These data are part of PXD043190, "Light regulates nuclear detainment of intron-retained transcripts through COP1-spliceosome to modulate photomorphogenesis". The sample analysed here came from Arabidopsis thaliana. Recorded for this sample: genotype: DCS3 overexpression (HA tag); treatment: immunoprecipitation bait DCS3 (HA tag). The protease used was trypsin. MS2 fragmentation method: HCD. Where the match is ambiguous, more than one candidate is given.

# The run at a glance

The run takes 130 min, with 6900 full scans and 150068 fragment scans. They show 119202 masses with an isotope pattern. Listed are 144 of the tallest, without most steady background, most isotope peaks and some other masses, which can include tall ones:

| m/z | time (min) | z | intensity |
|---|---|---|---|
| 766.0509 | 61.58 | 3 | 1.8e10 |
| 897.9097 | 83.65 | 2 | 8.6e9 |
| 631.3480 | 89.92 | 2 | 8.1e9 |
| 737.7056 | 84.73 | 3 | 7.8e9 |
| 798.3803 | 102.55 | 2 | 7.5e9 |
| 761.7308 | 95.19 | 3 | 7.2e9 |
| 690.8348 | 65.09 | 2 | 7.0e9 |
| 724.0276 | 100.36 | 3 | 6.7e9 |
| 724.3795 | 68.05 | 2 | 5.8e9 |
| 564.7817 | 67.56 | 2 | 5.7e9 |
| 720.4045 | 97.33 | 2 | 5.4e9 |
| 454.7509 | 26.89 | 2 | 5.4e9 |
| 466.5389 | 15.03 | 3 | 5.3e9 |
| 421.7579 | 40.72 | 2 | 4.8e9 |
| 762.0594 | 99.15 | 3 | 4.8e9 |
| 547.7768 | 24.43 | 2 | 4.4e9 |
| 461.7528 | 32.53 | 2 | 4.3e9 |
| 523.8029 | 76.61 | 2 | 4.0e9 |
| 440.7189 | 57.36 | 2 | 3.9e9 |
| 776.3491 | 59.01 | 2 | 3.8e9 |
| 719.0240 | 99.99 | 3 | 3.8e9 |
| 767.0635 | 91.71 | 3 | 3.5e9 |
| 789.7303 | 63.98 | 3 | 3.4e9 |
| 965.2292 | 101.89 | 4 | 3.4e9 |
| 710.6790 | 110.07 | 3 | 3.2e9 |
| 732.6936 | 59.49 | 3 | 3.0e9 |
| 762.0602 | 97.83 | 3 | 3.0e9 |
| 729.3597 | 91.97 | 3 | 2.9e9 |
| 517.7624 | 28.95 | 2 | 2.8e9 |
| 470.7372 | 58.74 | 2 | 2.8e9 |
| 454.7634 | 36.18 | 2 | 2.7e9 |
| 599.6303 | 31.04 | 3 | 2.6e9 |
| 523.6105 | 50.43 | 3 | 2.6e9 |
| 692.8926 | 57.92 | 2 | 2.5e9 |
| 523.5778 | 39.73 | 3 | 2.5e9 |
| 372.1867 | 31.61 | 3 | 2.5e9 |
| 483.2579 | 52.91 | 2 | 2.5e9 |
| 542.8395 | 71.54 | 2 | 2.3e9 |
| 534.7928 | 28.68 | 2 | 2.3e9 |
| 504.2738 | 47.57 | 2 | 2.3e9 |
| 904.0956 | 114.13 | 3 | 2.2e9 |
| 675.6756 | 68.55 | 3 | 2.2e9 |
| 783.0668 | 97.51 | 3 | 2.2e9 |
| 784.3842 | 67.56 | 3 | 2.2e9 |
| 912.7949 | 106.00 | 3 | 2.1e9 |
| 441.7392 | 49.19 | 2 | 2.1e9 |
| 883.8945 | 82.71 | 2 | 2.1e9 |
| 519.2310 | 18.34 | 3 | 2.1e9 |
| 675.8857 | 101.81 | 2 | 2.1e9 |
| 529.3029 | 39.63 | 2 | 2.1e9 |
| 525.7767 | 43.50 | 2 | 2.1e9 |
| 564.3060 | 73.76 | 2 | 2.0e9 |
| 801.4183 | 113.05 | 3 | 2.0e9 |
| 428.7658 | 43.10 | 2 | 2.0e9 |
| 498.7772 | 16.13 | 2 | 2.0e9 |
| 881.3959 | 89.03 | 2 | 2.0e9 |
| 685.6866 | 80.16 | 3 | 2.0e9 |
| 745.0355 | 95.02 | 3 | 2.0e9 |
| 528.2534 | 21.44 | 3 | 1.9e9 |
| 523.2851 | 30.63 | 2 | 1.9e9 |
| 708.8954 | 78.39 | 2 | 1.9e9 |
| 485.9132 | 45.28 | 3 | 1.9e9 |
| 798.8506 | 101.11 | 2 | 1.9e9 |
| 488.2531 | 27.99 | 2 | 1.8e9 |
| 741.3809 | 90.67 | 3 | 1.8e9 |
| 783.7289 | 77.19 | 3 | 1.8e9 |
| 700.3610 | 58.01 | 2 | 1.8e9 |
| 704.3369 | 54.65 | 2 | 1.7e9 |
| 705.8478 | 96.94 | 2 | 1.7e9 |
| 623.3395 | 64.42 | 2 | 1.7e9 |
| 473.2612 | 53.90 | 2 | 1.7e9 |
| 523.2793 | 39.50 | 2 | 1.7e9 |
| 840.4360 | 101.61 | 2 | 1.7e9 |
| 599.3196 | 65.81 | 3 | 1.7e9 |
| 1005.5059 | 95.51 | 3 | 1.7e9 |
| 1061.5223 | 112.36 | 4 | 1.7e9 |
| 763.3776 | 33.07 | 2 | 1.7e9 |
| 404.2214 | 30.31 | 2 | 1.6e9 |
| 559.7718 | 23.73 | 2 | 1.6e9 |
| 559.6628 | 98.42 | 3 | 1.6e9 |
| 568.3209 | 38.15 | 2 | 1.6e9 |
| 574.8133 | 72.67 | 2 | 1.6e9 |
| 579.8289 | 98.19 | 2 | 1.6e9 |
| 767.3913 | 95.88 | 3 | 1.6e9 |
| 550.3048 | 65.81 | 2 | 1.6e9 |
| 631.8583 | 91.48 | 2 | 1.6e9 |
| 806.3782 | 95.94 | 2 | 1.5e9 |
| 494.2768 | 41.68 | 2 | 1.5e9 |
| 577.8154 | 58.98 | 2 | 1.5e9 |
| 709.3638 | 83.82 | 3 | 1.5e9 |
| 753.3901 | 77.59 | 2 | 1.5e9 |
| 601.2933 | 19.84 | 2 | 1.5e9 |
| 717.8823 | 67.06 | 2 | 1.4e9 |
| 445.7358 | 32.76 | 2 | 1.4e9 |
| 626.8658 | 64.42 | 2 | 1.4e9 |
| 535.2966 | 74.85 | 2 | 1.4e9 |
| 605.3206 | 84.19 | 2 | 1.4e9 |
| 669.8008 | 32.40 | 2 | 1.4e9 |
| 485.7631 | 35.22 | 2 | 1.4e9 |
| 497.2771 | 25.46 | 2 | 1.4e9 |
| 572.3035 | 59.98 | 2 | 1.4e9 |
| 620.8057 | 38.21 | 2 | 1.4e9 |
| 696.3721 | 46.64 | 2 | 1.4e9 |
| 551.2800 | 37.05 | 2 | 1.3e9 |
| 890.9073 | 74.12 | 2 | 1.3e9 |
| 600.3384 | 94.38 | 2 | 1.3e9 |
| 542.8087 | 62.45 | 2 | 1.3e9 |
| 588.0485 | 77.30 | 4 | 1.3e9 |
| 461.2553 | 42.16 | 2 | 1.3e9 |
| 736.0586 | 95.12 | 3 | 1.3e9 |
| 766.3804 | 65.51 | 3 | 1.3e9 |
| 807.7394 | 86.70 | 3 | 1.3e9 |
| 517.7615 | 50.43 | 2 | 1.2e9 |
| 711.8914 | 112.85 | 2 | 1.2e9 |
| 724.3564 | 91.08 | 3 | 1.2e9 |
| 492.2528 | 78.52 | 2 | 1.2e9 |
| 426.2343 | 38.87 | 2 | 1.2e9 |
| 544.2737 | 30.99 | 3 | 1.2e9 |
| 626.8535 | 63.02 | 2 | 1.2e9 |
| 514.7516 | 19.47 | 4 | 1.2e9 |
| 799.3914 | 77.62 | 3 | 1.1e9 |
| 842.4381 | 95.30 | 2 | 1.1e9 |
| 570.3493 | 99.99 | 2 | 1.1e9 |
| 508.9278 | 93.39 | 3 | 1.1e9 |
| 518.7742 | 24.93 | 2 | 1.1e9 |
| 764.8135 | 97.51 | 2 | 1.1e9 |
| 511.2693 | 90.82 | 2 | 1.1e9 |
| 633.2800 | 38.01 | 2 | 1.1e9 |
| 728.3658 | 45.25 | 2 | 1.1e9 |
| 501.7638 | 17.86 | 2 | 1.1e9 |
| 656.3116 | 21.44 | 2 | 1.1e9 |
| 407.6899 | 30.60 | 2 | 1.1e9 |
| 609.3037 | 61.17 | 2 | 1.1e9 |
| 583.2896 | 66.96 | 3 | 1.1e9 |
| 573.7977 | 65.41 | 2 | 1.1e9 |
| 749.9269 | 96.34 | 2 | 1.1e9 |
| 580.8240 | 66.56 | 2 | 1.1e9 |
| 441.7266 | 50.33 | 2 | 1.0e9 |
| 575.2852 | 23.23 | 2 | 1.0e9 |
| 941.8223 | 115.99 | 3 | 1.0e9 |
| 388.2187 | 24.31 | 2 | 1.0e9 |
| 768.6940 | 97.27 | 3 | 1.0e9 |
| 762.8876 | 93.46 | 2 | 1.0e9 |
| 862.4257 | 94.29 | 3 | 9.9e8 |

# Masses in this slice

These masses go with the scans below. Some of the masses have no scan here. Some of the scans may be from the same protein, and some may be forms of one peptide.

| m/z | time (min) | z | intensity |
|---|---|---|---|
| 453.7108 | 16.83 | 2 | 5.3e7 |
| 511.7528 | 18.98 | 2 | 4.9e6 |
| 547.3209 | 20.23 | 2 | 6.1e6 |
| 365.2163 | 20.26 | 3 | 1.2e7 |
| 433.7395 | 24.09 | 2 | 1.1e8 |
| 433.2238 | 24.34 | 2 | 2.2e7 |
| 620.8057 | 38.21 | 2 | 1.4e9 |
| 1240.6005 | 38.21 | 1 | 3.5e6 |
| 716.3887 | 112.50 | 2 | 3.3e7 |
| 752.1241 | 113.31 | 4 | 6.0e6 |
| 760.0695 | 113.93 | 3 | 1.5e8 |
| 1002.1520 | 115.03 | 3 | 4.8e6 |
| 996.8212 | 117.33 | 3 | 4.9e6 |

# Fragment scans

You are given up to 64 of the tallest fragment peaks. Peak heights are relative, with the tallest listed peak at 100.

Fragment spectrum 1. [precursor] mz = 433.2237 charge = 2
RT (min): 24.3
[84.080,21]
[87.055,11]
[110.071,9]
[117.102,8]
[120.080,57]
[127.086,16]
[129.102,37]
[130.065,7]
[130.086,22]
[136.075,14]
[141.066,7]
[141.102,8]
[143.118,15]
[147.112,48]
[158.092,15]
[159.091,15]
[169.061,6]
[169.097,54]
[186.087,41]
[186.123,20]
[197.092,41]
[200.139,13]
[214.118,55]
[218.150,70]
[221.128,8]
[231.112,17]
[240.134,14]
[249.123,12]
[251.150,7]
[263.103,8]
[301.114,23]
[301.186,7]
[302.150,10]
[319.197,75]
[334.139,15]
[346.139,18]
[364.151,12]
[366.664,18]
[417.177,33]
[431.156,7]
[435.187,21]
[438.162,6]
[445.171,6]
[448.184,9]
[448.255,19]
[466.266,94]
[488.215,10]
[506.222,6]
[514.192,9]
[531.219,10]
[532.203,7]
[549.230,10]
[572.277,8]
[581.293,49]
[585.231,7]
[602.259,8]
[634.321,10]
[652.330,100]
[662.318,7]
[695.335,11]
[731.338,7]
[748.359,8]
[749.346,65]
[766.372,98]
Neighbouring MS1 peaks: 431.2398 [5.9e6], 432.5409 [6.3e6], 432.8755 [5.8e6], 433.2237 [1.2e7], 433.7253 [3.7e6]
Rank 1: VNADFTAK
How sure: 99%
Source protein: D-3-phosphoglycerate dehydrogenase 1, chloroplastic (PGDH1, O49485)
Annotated peaks:
  84.08 K-NH3 immonium
  87.06 N immonium
  120.08 F immonium
  129.10 y1-H2O
  130.09 y1-NH3
  147.11 y1
  158.09 NA-CO internal
  186.09 NA internal
  186.12 a2
  197.09 b2-NH3
  200.14 y2-H2O
  214.12 b2
  218.15 y2
  221.13 FT-CO internal
  231.11 FT-H2O internal
  249.12 FT internal
  263.10 DF internal
  301.11 NAD internal
  301.19 y3-H2O
  319.20 y3
  334.14 ADF internal
  346.14 DFT-H2O internal
  364.15 DFT internal
  435.19 ADFT internal
  448.18 NADF internal
  448.26 y4-H2O
  466.27 y4
  581.29 y5
  634.32 y6-H2O
  652.33 y6
  748.36 y7-H2O
  749.35 y7-NH3
  766.37 y7

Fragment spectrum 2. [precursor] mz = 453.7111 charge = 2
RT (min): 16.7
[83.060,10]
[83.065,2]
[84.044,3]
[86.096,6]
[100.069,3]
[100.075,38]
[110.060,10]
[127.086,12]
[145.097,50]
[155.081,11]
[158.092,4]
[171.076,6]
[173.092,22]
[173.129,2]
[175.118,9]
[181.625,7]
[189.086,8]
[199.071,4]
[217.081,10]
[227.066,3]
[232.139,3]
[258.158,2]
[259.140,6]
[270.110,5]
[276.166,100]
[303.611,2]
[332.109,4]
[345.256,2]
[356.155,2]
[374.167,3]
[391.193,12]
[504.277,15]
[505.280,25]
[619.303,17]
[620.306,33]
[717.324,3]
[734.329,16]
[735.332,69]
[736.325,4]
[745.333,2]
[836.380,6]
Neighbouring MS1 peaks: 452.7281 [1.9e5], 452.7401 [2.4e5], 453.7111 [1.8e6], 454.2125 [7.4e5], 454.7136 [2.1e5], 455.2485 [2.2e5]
Rank 1: ATDDLDTR
How sure: 99%
Source protein: D-3-phosphoglycerate dehydrogenase 1, chloroplastic (PGDH1, O49485)
Annotated peaks:
  86.10 L/I immonium
  145.10 a2
  155.08 b2-H2O
  158.09 y1-NH3
  173.09 b2
  175.12 y1
  189.09 TD-CO internal
  199.07 TD-H2O internal
  217.08 TD internal
  258.16 y2-H2O
  259.14 y2-NH3
  270.11 b3-H2O
  276.17 y2
  332.11 TDD internal
  374.17 y3-NH3
  391.19 y3
  504.28 y4
  619.30 y5
  734.33 y6

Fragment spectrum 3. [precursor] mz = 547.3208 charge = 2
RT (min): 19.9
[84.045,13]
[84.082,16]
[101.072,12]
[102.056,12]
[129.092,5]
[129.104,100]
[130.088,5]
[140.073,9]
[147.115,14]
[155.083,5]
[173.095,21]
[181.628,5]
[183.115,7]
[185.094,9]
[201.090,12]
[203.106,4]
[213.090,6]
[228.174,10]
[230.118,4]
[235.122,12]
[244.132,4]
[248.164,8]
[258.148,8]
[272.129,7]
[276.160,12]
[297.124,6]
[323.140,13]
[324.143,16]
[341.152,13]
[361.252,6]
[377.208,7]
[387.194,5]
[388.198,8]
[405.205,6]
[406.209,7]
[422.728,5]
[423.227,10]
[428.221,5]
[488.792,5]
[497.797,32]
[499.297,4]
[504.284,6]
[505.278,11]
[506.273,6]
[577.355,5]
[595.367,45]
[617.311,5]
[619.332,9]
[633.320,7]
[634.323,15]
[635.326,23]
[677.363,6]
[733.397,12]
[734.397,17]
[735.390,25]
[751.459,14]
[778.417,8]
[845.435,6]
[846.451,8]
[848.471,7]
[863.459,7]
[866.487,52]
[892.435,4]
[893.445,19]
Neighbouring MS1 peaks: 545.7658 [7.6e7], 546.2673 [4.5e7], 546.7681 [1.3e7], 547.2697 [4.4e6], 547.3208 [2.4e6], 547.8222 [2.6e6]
Rank 1: VKDGVPHLTK
How sure: 99%
Source protein: D-3-phosphoglycerate dehydrogenase 1, chloroplastic (PGDH1, O49485)
Annotated peaks:
  84.08 K-NH3 immonium
  129.10 y1-H2O
  130.09 y1-NH3
  147.12 y1
  228.17 b2
  248.16 y2
  272.13 DGV internal
  361.25 y3
  488.79 y9-H2O^2
  497.80 y9^2
  499.30 b5
  577.36 y5-H2O
  595.37 y5
  751.46 y7
  848.47 y8-H2O
  866.49 y8

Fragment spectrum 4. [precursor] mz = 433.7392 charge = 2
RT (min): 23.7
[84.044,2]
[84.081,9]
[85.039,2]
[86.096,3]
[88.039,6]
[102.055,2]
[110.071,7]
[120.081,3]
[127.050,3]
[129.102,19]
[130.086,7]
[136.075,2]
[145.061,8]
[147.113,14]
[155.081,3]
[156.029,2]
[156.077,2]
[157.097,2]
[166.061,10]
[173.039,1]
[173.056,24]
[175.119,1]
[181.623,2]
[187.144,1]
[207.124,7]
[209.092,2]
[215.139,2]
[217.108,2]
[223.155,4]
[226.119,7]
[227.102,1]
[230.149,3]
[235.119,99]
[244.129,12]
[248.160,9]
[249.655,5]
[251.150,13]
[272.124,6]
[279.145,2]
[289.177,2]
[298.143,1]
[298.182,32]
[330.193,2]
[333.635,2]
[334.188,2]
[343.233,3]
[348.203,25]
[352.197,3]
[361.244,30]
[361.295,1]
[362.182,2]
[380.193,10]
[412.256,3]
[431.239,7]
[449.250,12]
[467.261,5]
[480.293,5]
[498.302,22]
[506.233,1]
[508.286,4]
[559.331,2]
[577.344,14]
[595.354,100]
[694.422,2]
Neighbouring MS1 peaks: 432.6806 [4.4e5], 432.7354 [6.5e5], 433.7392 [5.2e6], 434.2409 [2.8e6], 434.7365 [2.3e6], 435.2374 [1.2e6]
Compared with scan 3, the neutral mass is about 227.16 Da lighter. Recurring here: that scan's y1, y2, y3 and y5.
Rank 1: DGVPHLTK
How sure: 99%
Source protein: D-3-phosphoglycerate dehydrogenase 1, chloroplastic (PGDH1, O49485)
Annotated peaks:
  84.08 K-NH3 immonium
  86.10 L/I immonium
  88.04 a1
  110.07 H immonium
  129.10 y1-H2O
  130.09 y1-NH3
  145.06 a2
  147.11 y1
  157.10 GV internal
  173.06 b2
  187.14 LT-CO internal
  207.12 PH-CO internal
  215.14 LT internal
  223.16 HL-CO internal
  230.15 y2-H2O
  235.12 PH internal
  244.13 a3
  248.16 y2
  249.66 y4^2
  251.15 HL internal
  272.12 b3
  289.18 y5-H2O^2
  298.18 y5^2
  334.19 VPH internal
  343.23 y3-H2O
  348.20 PHL internal
  352.20 HLT internal
  361.24 y3
  449.25 PHLT internal
  480.29 y4-H2O
  498.30 y4
  506.23 b5
  577.34 y5-H2O
  595.35 y5
  694.42 y6

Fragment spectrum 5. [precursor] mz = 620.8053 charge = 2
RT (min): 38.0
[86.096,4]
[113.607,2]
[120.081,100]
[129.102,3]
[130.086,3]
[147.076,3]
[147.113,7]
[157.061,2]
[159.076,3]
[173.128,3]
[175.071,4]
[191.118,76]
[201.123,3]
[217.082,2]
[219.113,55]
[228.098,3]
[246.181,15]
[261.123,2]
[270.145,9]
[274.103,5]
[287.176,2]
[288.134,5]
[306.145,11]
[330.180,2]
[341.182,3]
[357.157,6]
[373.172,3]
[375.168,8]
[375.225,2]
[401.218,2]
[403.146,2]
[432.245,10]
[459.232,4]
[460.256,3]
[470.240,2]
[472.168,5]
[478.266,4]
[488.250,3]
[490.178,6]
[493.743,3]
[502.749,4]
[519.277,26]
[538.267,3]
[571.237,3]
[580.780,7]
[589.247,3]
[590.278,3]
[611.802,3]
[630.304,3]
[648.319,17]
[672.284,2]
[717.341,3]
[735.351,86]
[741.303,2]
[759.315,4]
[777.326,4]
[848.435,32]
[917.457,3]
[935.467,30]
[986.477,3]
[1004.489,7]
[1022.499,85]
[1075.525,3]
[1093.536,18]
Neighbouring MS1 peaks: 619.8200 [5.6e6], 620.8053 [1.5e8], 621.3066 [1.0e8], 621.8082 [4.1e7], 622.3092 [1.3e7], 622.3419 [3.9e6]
Rank 1: FASSLSESGEVK
How sure: 99%
Source protein: D-3-phosphoglycerate dehydrogenase 1, chloroplastic (PGDH1, O49485)
Annotated peaks:
  86.10 L/I immonium
  120.08 F immonium
  129.10 y1-H2O
  130.09 y1-NH3
  147.08 SS-CO internal
  147.11 y1
  157.06 SS-H2O internal
  159.08 AS internal
  173.13 SL-CO internal
  175.07 SS internal
  191.12 a2
  201.12 SL internal
  217.08 SE internal
  219.11 b2
  246.18 y2
  274.10 ESG internal
  288.13 b3-H2O
  306.15 b3
  373.17 SGEV internal
  375.17 b4-H2O
  375.23 y3
  403.15 ESGE internal
  432.25 y4
  459.23 y9-H2O^2
  488.25 b5-H2O
  502.75 y10-H2O^2
  519.28 y5
  538.27 y11-H2O^2
  611.80 parent-H2O^2
  630.30 y6-H2O
  648.32 y6
  717.34 y7-H2O
  735.35 y7
  848.44 y8
  917.46 y9-H2O
  935.47 y9
  1004.49 y10-H2O
  1022.50 y10
  1075.53 y11-H2O
  1093.54 y11

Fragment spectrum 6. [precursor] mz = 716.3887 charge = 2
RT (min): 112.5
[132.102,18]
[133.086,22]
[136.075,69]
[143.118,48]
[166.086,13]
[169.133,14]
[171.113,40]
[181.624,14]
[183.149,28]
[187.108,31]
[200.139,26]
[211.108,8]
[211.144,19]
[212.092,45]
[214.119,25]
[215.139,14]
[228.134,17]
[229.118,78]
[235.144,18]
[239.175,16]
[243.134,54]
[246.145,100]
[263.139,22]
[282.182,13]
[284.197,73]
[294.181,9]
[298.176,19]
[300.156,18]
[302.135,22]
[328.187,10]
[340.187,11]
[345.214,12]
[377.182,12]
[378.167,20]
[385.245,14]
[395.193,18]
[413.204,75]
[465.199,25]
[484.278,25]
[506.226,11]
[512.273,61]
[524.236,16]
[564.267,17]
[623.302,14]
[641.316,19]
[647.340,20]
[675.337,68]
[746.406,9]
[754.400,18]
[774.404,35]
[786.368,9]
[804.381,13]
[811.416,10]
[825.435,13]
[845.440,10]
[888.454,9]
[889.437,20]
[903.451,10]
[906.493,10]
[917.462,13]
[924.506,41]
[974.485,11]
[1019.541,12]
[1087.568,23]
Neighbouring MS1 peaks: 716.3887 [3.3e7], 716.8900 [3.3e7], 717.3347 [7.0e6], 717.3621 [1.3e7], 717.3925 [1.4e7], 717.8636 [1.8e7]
Rank 1: GIIEPISDVYVNL
How sure: 99%
Source protein: D-3-phosphoglycerate dehydrogenase 1, chloroplastic (PGDH1, O49485)
Annotated peaks:
  132.10 y1
  136.08 Y immonium
  143.12 a2
  171.11 b2
  228.13 y2-H2O
  229.12 y2-NH3
  246.15 y2
  284.20 b3
  298.18 PIS internal
  302.14 SDV internal
  328.19 y3-NH3
  340.19 IEP internal
  345.21 y3
  377.18 YVN internal
  378.17 DVY internal
  413.20 PISD internal
  465.20 SDVY internal
  512.27 PISDV internal
  675.34 PISDVY internal
  825.44 b8
  906.49 b9-H2O
  924.51 b9
  1019.54 y9
  1087.57 b10

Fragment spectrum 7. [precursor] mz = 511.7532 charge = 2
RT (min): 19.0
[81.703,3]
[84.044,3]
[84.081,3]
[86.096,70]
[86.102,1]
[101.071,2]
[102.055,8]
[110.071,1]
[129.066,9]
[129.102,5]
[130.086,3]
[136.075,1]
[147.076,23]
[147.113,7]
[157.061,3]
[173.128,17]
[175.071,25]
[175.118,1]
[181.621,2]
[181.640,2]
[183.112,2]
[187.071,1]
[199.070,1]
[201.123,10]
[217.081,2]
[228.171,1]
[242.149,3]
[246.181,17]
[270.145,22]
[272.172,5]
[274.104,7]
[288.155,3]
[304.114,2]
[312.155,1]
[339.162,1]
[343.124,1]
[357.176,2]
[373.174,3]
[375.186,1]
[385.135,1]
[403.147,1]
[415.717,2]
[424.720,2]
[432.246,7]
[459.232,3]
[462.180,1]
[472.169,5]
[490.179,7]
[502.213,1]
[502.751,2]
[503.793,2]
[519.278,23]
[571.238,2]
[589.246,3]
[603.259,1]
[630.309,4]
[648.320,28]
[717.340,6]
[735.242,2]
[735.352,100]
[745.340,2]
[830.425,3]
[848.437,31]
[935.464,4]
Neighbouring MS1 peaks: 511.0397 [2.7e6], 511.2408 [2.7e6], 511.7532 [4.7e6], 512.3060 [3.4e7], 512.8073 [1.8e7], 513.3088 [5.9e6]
Compared with scan 5, the neutral mass is about 218.10 Da lighter. The peaks in common include that scan's y1, y2, y4, y5, y6, y7, y8 and y9.
Rank 1: SSLSESGEVK
How sure: 99%
Source protein: D-3-phosphoglycerate dehydrogenase 1, chloroplastic (PGDH1, O49485)
Annotated peaks:
  84.04 E-H2O immonium
  84.08 K-NH3 immonium
  86.10 L/I immonium
  102.06 E immonium
  129.10 y1-H2O
  130.09 y1-NH3
  147.08 a2
  147.11 y1
  157.06 b2-H2O
  173.13 SL-CO internal
  175.07 b2
  183.11 SL-H2O internal
  187.07 GE internal
  199.07 SE-H2O internal
  201.12 SL internal
  217.08 SE internal
  228.17 y2-H2O
  246.18 y2
  270.15 b3-H2O
  274.10 ESG internal
  288.16 b3
  304.11 SES internal
  357.18 b4-H2O
  373.17 SGEV internal
  375.19 b4
  403.15 ESGE internal
  415.72 y8-H2O^2
  424.72 y8^2
  432.25 y4
  459.23 y9-H2O^2
  502.75 parent-H2O^2
  519.28 y5
  630.31 y6-H2O
  648.32 y6
  717.34 y7-H2O
  735.35 y7
  830.43 y8-H2O
  848.44 y8
  935.46 y9

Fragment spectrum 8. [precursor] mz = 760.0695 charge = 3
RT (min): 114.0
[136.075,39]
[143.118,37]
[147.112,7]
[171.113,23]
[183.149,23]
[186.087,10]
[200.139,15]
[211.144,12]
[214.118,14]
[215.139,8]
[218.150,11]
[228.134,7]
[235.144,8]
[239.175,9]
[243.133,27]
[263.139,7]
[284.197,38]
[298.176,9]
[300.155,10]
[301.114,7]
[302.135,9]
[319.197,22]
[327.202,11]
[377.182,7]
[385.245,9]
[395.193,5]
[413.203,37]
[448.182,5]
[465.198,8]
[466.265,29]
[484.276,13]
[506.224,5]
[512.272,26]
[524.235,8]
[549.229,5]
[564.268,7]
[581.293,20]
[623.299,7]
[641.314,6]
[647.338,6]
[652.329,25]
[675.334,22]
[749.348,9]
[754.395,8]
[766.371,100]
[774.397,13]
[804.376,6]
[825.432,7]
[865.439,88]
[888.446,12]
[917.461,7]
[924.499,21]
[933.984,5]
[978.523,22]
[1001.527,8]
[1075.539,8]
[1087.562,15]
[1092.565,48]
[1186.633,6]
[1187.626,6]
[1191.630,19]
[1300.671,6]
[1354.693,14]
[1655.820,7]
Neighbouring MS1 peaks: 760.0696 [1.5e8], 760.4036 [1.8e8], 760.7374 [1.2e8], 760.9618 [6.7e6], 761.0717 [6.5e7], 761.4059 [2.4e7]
Compared with scan 6, the neutral mass is about 846.42 Da heavier. Shared peaks include that scan's b2, b3, b8, b9 and b10. Moved by the same mass: that scan's y1 to 978.52 (y9 here), y2 to 1092.57 (y10 here), y3 to 1191.63 (y11 here).
Rank 1: GIIEPISDVYVNLVNADFTAK
How sure: 99%
Source protein: D-3-phosphoglycerate dehydrogenase 1, chloroplastic (PGDH1, O49485)
Annotated peaks:
  136.08 Y immonium
  143.12 a2
  147.11 y1
  171.11 b2
  183.15 PI-CO internal
  186.09 NA internal
  200.14 y2-H2O
  211.14 PI internal
  214.12 VN internal
  215.14 IE-CO internal
  218.15 y2
  228.13 NL internal
  235.14 VY-CO internal
  243.13 IE internal
  263.14 VY internal
  284.20 b3
  298.18 PIS internal
  301.11 NAD internal
  302.14 SDV internal
  319.20 y3
  327.20 VNL internal
  377.18 YVN internal
  413.20 PISD internal
  448.18 NADF internal
  465.20 SDVY internal
  466.27 y4
  512.27 PISDV internal
  564.27 y5-NH3
  581.29 y5
  652.33 y6
  675.33 PISDVY internal
  749.35 y7-NH3
  754.40 parent-NH3^3
  766.37 y7
  825.43 b8
  865.44 y8
  924.50 b9
  978.52 y9
  1075.54 y10-NH3
  1087.56 b10
  1092.57 y10
  1186.63 b11
  1191.63 y11
  1300.67 b12
  1354.69 y12
  1655.82 y15

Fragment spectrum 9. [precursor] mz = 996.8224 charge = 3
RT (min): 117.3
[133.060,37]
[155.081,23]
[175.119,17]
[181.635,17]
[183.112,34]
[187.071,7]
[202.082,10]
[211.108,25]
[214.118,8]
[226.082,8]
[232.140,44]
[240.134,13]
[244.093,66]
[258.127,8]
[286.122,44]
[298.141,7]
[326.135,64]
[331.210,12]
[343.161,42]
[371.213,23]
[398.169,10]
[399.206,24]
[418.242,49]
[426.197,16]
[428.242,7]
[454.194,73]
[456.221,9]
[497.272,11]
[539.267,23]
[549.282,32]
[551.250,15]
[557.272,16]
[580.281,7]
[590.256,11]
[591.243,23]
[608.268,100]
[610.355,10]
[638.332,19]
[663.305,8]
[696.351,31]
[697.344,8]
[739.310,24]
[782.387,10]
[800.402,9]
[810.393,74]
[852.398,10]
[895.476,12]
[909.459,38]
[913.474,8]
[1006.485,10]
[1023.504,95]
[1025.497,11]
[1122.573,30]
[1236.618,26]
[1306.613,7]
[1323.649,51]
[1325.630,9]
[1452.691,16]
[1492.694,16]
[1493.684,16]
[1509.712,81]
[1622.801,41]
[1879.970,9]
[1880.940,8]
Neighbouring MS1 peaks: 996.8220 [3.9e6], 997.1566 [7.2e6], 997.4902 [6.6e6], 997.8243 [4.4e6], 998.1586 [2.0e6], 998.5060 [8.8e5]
Rank 1: [Gln->pyro-Glu]-QVDQPGMIGTVGSILGESNVNVNFMSVGR
How sure: 99%
Source protein: D-3-phosphoglycerate dehydrogenase 1, chloroplastic (PGDH1, O49485)
Annotated peaks:
  155.08 PG internal
  175.12 y1
  183.11 a2
  187.07 GE internal
  202.08 SN internal
  211.11 b2
  214.12 NV internal
  232.14 y2
  244.09 DQ internal
  286.12 PGM internal
  298.14 a3
  326.14 b3
  331.21 y3
  343.16 VDQ internal
  398.17 DQPG internal
  399.21 PGMI internal
  418.24 y4
  426.20 a4
  454.19 b4
  549.28 y5
  551.25 b5
  557.27 PGMIGT internal
  590.26 b6-H2O
  591.24 b6-NH3
  608.27 b6
  696.35 y6
  739.31 b7
  810.39 y7
  852.40 b8
  909.46 y8
  1006.49 y9-NH3
  1023.50 y9
  1122.57 y10
  1236.62 y11
  1306.61 y12-NH3
  1323.65 y12
  1452.69 y13
  1492.69 y14-NH3
  1509.71 y14
  1622.80 y15

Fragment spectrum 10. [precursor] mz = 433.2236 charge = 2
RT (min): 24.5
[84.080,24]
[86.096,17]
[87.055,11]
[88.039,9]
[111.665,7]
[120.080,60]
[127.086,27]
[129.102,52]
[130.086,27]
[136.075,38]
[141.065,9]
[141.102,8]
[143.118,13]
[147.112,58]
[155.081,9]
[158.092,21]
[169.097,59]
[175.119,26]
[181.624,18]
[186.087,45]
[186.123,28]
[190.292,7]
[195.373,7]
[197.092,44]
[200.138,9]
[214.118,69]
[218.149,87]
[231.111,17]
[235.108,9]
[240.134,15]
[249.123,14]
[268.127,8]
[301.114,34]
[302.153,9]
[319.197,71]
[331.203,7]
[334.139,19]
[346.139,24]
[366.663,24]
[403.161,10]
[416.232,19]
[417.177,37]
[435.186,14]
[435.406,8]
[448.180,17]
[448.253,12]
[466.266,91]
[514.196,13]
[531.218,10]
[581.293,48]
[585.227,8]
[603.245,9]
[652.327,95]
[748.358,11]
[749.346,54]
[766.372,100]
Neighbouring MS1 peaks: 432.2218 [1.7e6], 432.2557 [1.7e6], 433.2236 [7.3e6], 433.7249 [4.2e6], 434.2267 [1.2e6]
The same precursor as scan 1 and at about the same time. Recurring here: scan 1's b2, y1, y2, y3, y4, y5, y6 and y7.
Rank 1: VNADFTAK
How sure: 99%
Source protein: D-3-phosphoglycerate dehydrogenase 1, chloroplastic (PGDH1, O49485)
Annotated peaks:
  84.08 K-NH3 immonium
  87.06 N immonium
  88.04 D immonium
  120.08 F immonium
  129.10 y1-H2O
  130.09 y1-NH3
  147.11 y1
  158.09 NA-CO internal
  186.09 NA internal
  186.12 a2
  197.09 b2-NH3
  200.14 y2-H2O
  214.12 b2
  218.15 y2
  231.11 FT-H2O internal
  249.12 FT internal
  268.13 b3-NH3
  301.11 NAD internal
  319.20 y3
  334.14 ADF internal
  435.19 ADFT internal
  448.18 NADF internal
  448.25 y4-H2O
  466.27 y4
  581.29 y5
  652.33 y6
  748.36 y7-H2O
  749.35 y7-NH3
  766.37 y7

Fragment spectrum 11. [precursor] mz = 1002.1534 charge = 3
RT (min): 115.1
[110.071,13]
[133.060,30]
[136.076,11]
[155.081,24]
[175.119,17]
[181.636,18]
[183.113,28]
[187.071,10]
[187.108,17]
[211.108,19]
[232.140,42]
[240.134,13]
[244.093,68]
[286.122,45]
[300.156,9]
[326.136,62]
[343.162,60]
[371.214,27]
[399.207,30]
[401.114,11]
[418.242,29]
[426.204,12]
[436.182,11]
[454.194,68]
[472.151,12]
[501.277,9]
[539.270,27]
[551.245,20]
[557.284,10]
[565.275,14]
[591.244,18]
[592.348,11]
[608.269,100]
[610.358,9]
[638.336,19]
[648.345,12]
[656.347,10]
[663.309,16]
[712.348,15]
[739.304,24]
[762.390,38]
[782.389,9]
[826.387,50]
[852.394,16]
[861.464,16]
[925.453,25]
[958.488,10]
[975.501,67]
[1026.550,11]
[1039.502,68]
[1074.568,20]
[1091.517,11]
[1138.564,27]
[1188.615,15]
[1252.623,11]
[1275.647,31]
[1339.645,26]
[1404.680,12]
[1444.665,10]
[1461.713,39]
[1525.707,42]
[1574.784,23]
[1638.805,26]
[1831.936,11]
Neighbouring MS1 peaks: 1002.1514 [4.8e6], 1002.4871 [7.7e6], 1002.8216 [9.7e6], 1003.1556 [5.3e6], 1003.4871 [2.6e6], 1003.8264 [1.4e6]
Relative to scan 9, the neutral mass is about 15.99 Da heavier. Shared peaks include that scan's b4, b5, b6, b7, b8, y1, y2 and y4. Shifted by that mass: scan 9's y5 to 565.28, y6 to 712.35, y7 to 826.39, y8 to 925.45, y9 to 1039.50.
Rank 1: [Gln->pyro-Glu]-QVDQPGMIGTVGSILGESNVNVNFM[Oxidation]SVGR
How sure: 99%
Source protein: D-3-phosphoglycerate dehydrogenase 1, chloroplastic (PGDH1, O49485)
Annotated peaks:
  155.08 PG internal
  175.12 y1
  183.11 a2
  187.07 GE internal
  187.11 SV internal
  211.11 b2
  232.14 y2
  244.09 DQ internal
  286.12 PGM internal
  300.16 LGE internal
  326.14 b3
  343.16 VDQ internal
  399.21 PGMI internal
  418.24 y4
  436.18 b4-H2O
  454.19 b4
  501.28 y5-CH4SO
  551.25 b5
  565.28 y5
  591.24 b6-NH3
  608.27 b6
  648.35 y6-CH4SO
  712.35 y6
  739.30 b7
  762.39 y7-CH4SO
  826.39 y7
  852.39 b8
  861.46 y8-CH4SO
  925.45 y8
  975.50 y9-CH4SO
  1039.50 y9
  1074.57 y10-CH4SO
  1091.52 b11-H2O
  1138.56 y10
  1188.62 y11-CH4SO
  1252.62 y11
  1275.65 y12-CH4SO
  1339.65 y12
  1404.68 y13-CH4SO
  1461.71 y14-CH4SO
  1525.71 y14
  1574.78 y15-CH4SO
  1638.81 y15
  1831.94 y18-CH4SO

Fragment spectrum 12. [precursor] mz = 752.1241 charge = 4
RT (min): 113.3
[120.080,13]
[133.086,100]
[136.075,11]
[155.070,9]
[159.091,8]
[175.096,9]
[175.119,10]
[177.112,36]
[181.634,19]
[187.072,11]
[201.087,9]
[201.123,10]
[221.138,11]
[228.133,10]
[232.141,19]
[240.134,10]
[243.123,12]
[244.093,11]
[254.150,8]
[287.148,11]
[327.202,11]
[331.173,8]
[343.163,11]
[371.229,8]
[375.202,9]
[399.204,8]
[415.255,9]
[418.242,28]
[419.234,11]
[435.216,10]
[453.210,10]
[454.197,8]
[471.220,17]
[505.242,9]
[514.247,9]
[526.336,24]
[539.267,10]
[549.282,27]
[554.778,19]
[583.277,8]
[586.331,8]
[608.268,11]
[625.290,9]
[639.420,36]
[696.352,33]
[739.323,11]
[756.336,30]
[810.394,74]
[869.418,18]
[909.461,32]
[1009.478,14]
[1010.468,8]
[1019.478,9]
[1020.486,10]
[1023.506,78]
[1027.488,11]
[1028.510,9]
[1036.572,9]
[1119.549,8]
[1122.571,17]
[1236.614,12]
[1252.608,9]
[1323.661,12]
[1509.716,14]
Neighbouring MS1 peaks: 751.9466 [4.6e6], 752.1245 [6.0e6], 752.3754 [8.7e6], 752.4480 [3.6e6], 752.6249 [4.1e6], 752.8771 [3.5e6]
Compared with scan 9, this peptide measures about 17.02 Da heavier. Recurring here: that scan's y6, y7, y8, y9, y10, y11, y12 and y14. Shifted by that mass: that scan's b2 to 228.13, b3 to 343.16, b4 to 471.22, b6 to 625.29, b7 to 756.34.
Rank 1: QVDQPGMIGTVGSILGESNVNVNFMSVGR
How sure: 99%
Source protein: D-3-phosphoglycerate dehydrogenase 1, chloroplastic (PGDH1, O49485)
Annotated peaks:
  120.08 F immonium
  175.12 y1
  187.07 GE internal
  201.12 TV internal
  228.13 b2
  232.14 y2
  244.09 DQ internal
  343.16 b3
  371.23 IGTV internal
  399.20 PGMI internal
  418.24 y4
  453.21 b4-H2O
  454.20 b4-NH3
  471.22 b4
  549.28 y5
  608.27 b6-NH3
  625.29 b6
  696.35 y6
  756.34 b7
  810.39 y7
  869.42 b8
  909.46 y8
  1009.48 b10-H2O
  1010.47 b10-NH3
  1023.51 y9
  1027.49 b10
  1122.57 y10
  1236.61 y11
  1252.61 b13-H2O
  1323.66 y12
  1509.72 y14

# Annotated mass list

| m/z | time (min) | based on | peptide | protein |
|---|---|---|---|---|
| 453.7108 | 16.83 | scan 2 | ATDDLDTR | PGDH1 |
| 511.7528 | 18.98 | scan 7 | SSLSESGEVK | PGDH1 |
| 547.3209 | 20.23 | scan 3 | VKDGVPHLTK | PGDH1 |
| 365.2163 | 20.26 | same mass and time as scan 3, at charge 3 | VKDGVPHLTK | PGDH1 |
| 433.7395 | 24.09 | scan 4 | DGVPHLTK | PGDH1 |
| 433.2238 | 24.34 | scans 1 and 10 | VNADFTAK | PGDH1 |
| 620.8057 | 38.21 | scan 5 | FASSLSESGEVK | PGDH1 |
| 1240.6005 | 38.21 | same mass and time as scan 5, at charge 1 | FASSLSESGEVK | PGDH1 |
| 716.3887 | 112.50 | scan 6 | GIIEPISDVYVNL | PGDH1 |
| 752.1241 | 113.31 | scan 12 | QVDQPGMIGTVGSILGESNVNVNFMSVGR | PGDH1 |
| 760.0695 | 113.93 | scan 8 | GIIEPISDVYVNLVNADFTAK | PGDH1 |
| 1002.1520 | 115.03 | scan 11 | [Gln->pyro-Glu]-QVDQPGMIGTVGSILGESNVNVNFM[Oxidation]SVGR | PGDH1 |
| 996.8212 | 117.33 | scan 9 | [Gln->pyro-Glu]-QVDQPGMIGTVGSILGESNVNVNFMSVGR | PGDH1 |

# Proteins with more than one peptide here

- Scans 1, 2, 3, 4, 5, 6, 7, 8, 9, 10, 11 and 12: 9 peptides of D-3-phosphoglycerate dehydrogenase 1, chloroplastic (PGDH1, O49485). These scans cover residues 421-428, 437-457, 492-503, 508-517 and 536-564 of its 603 residues.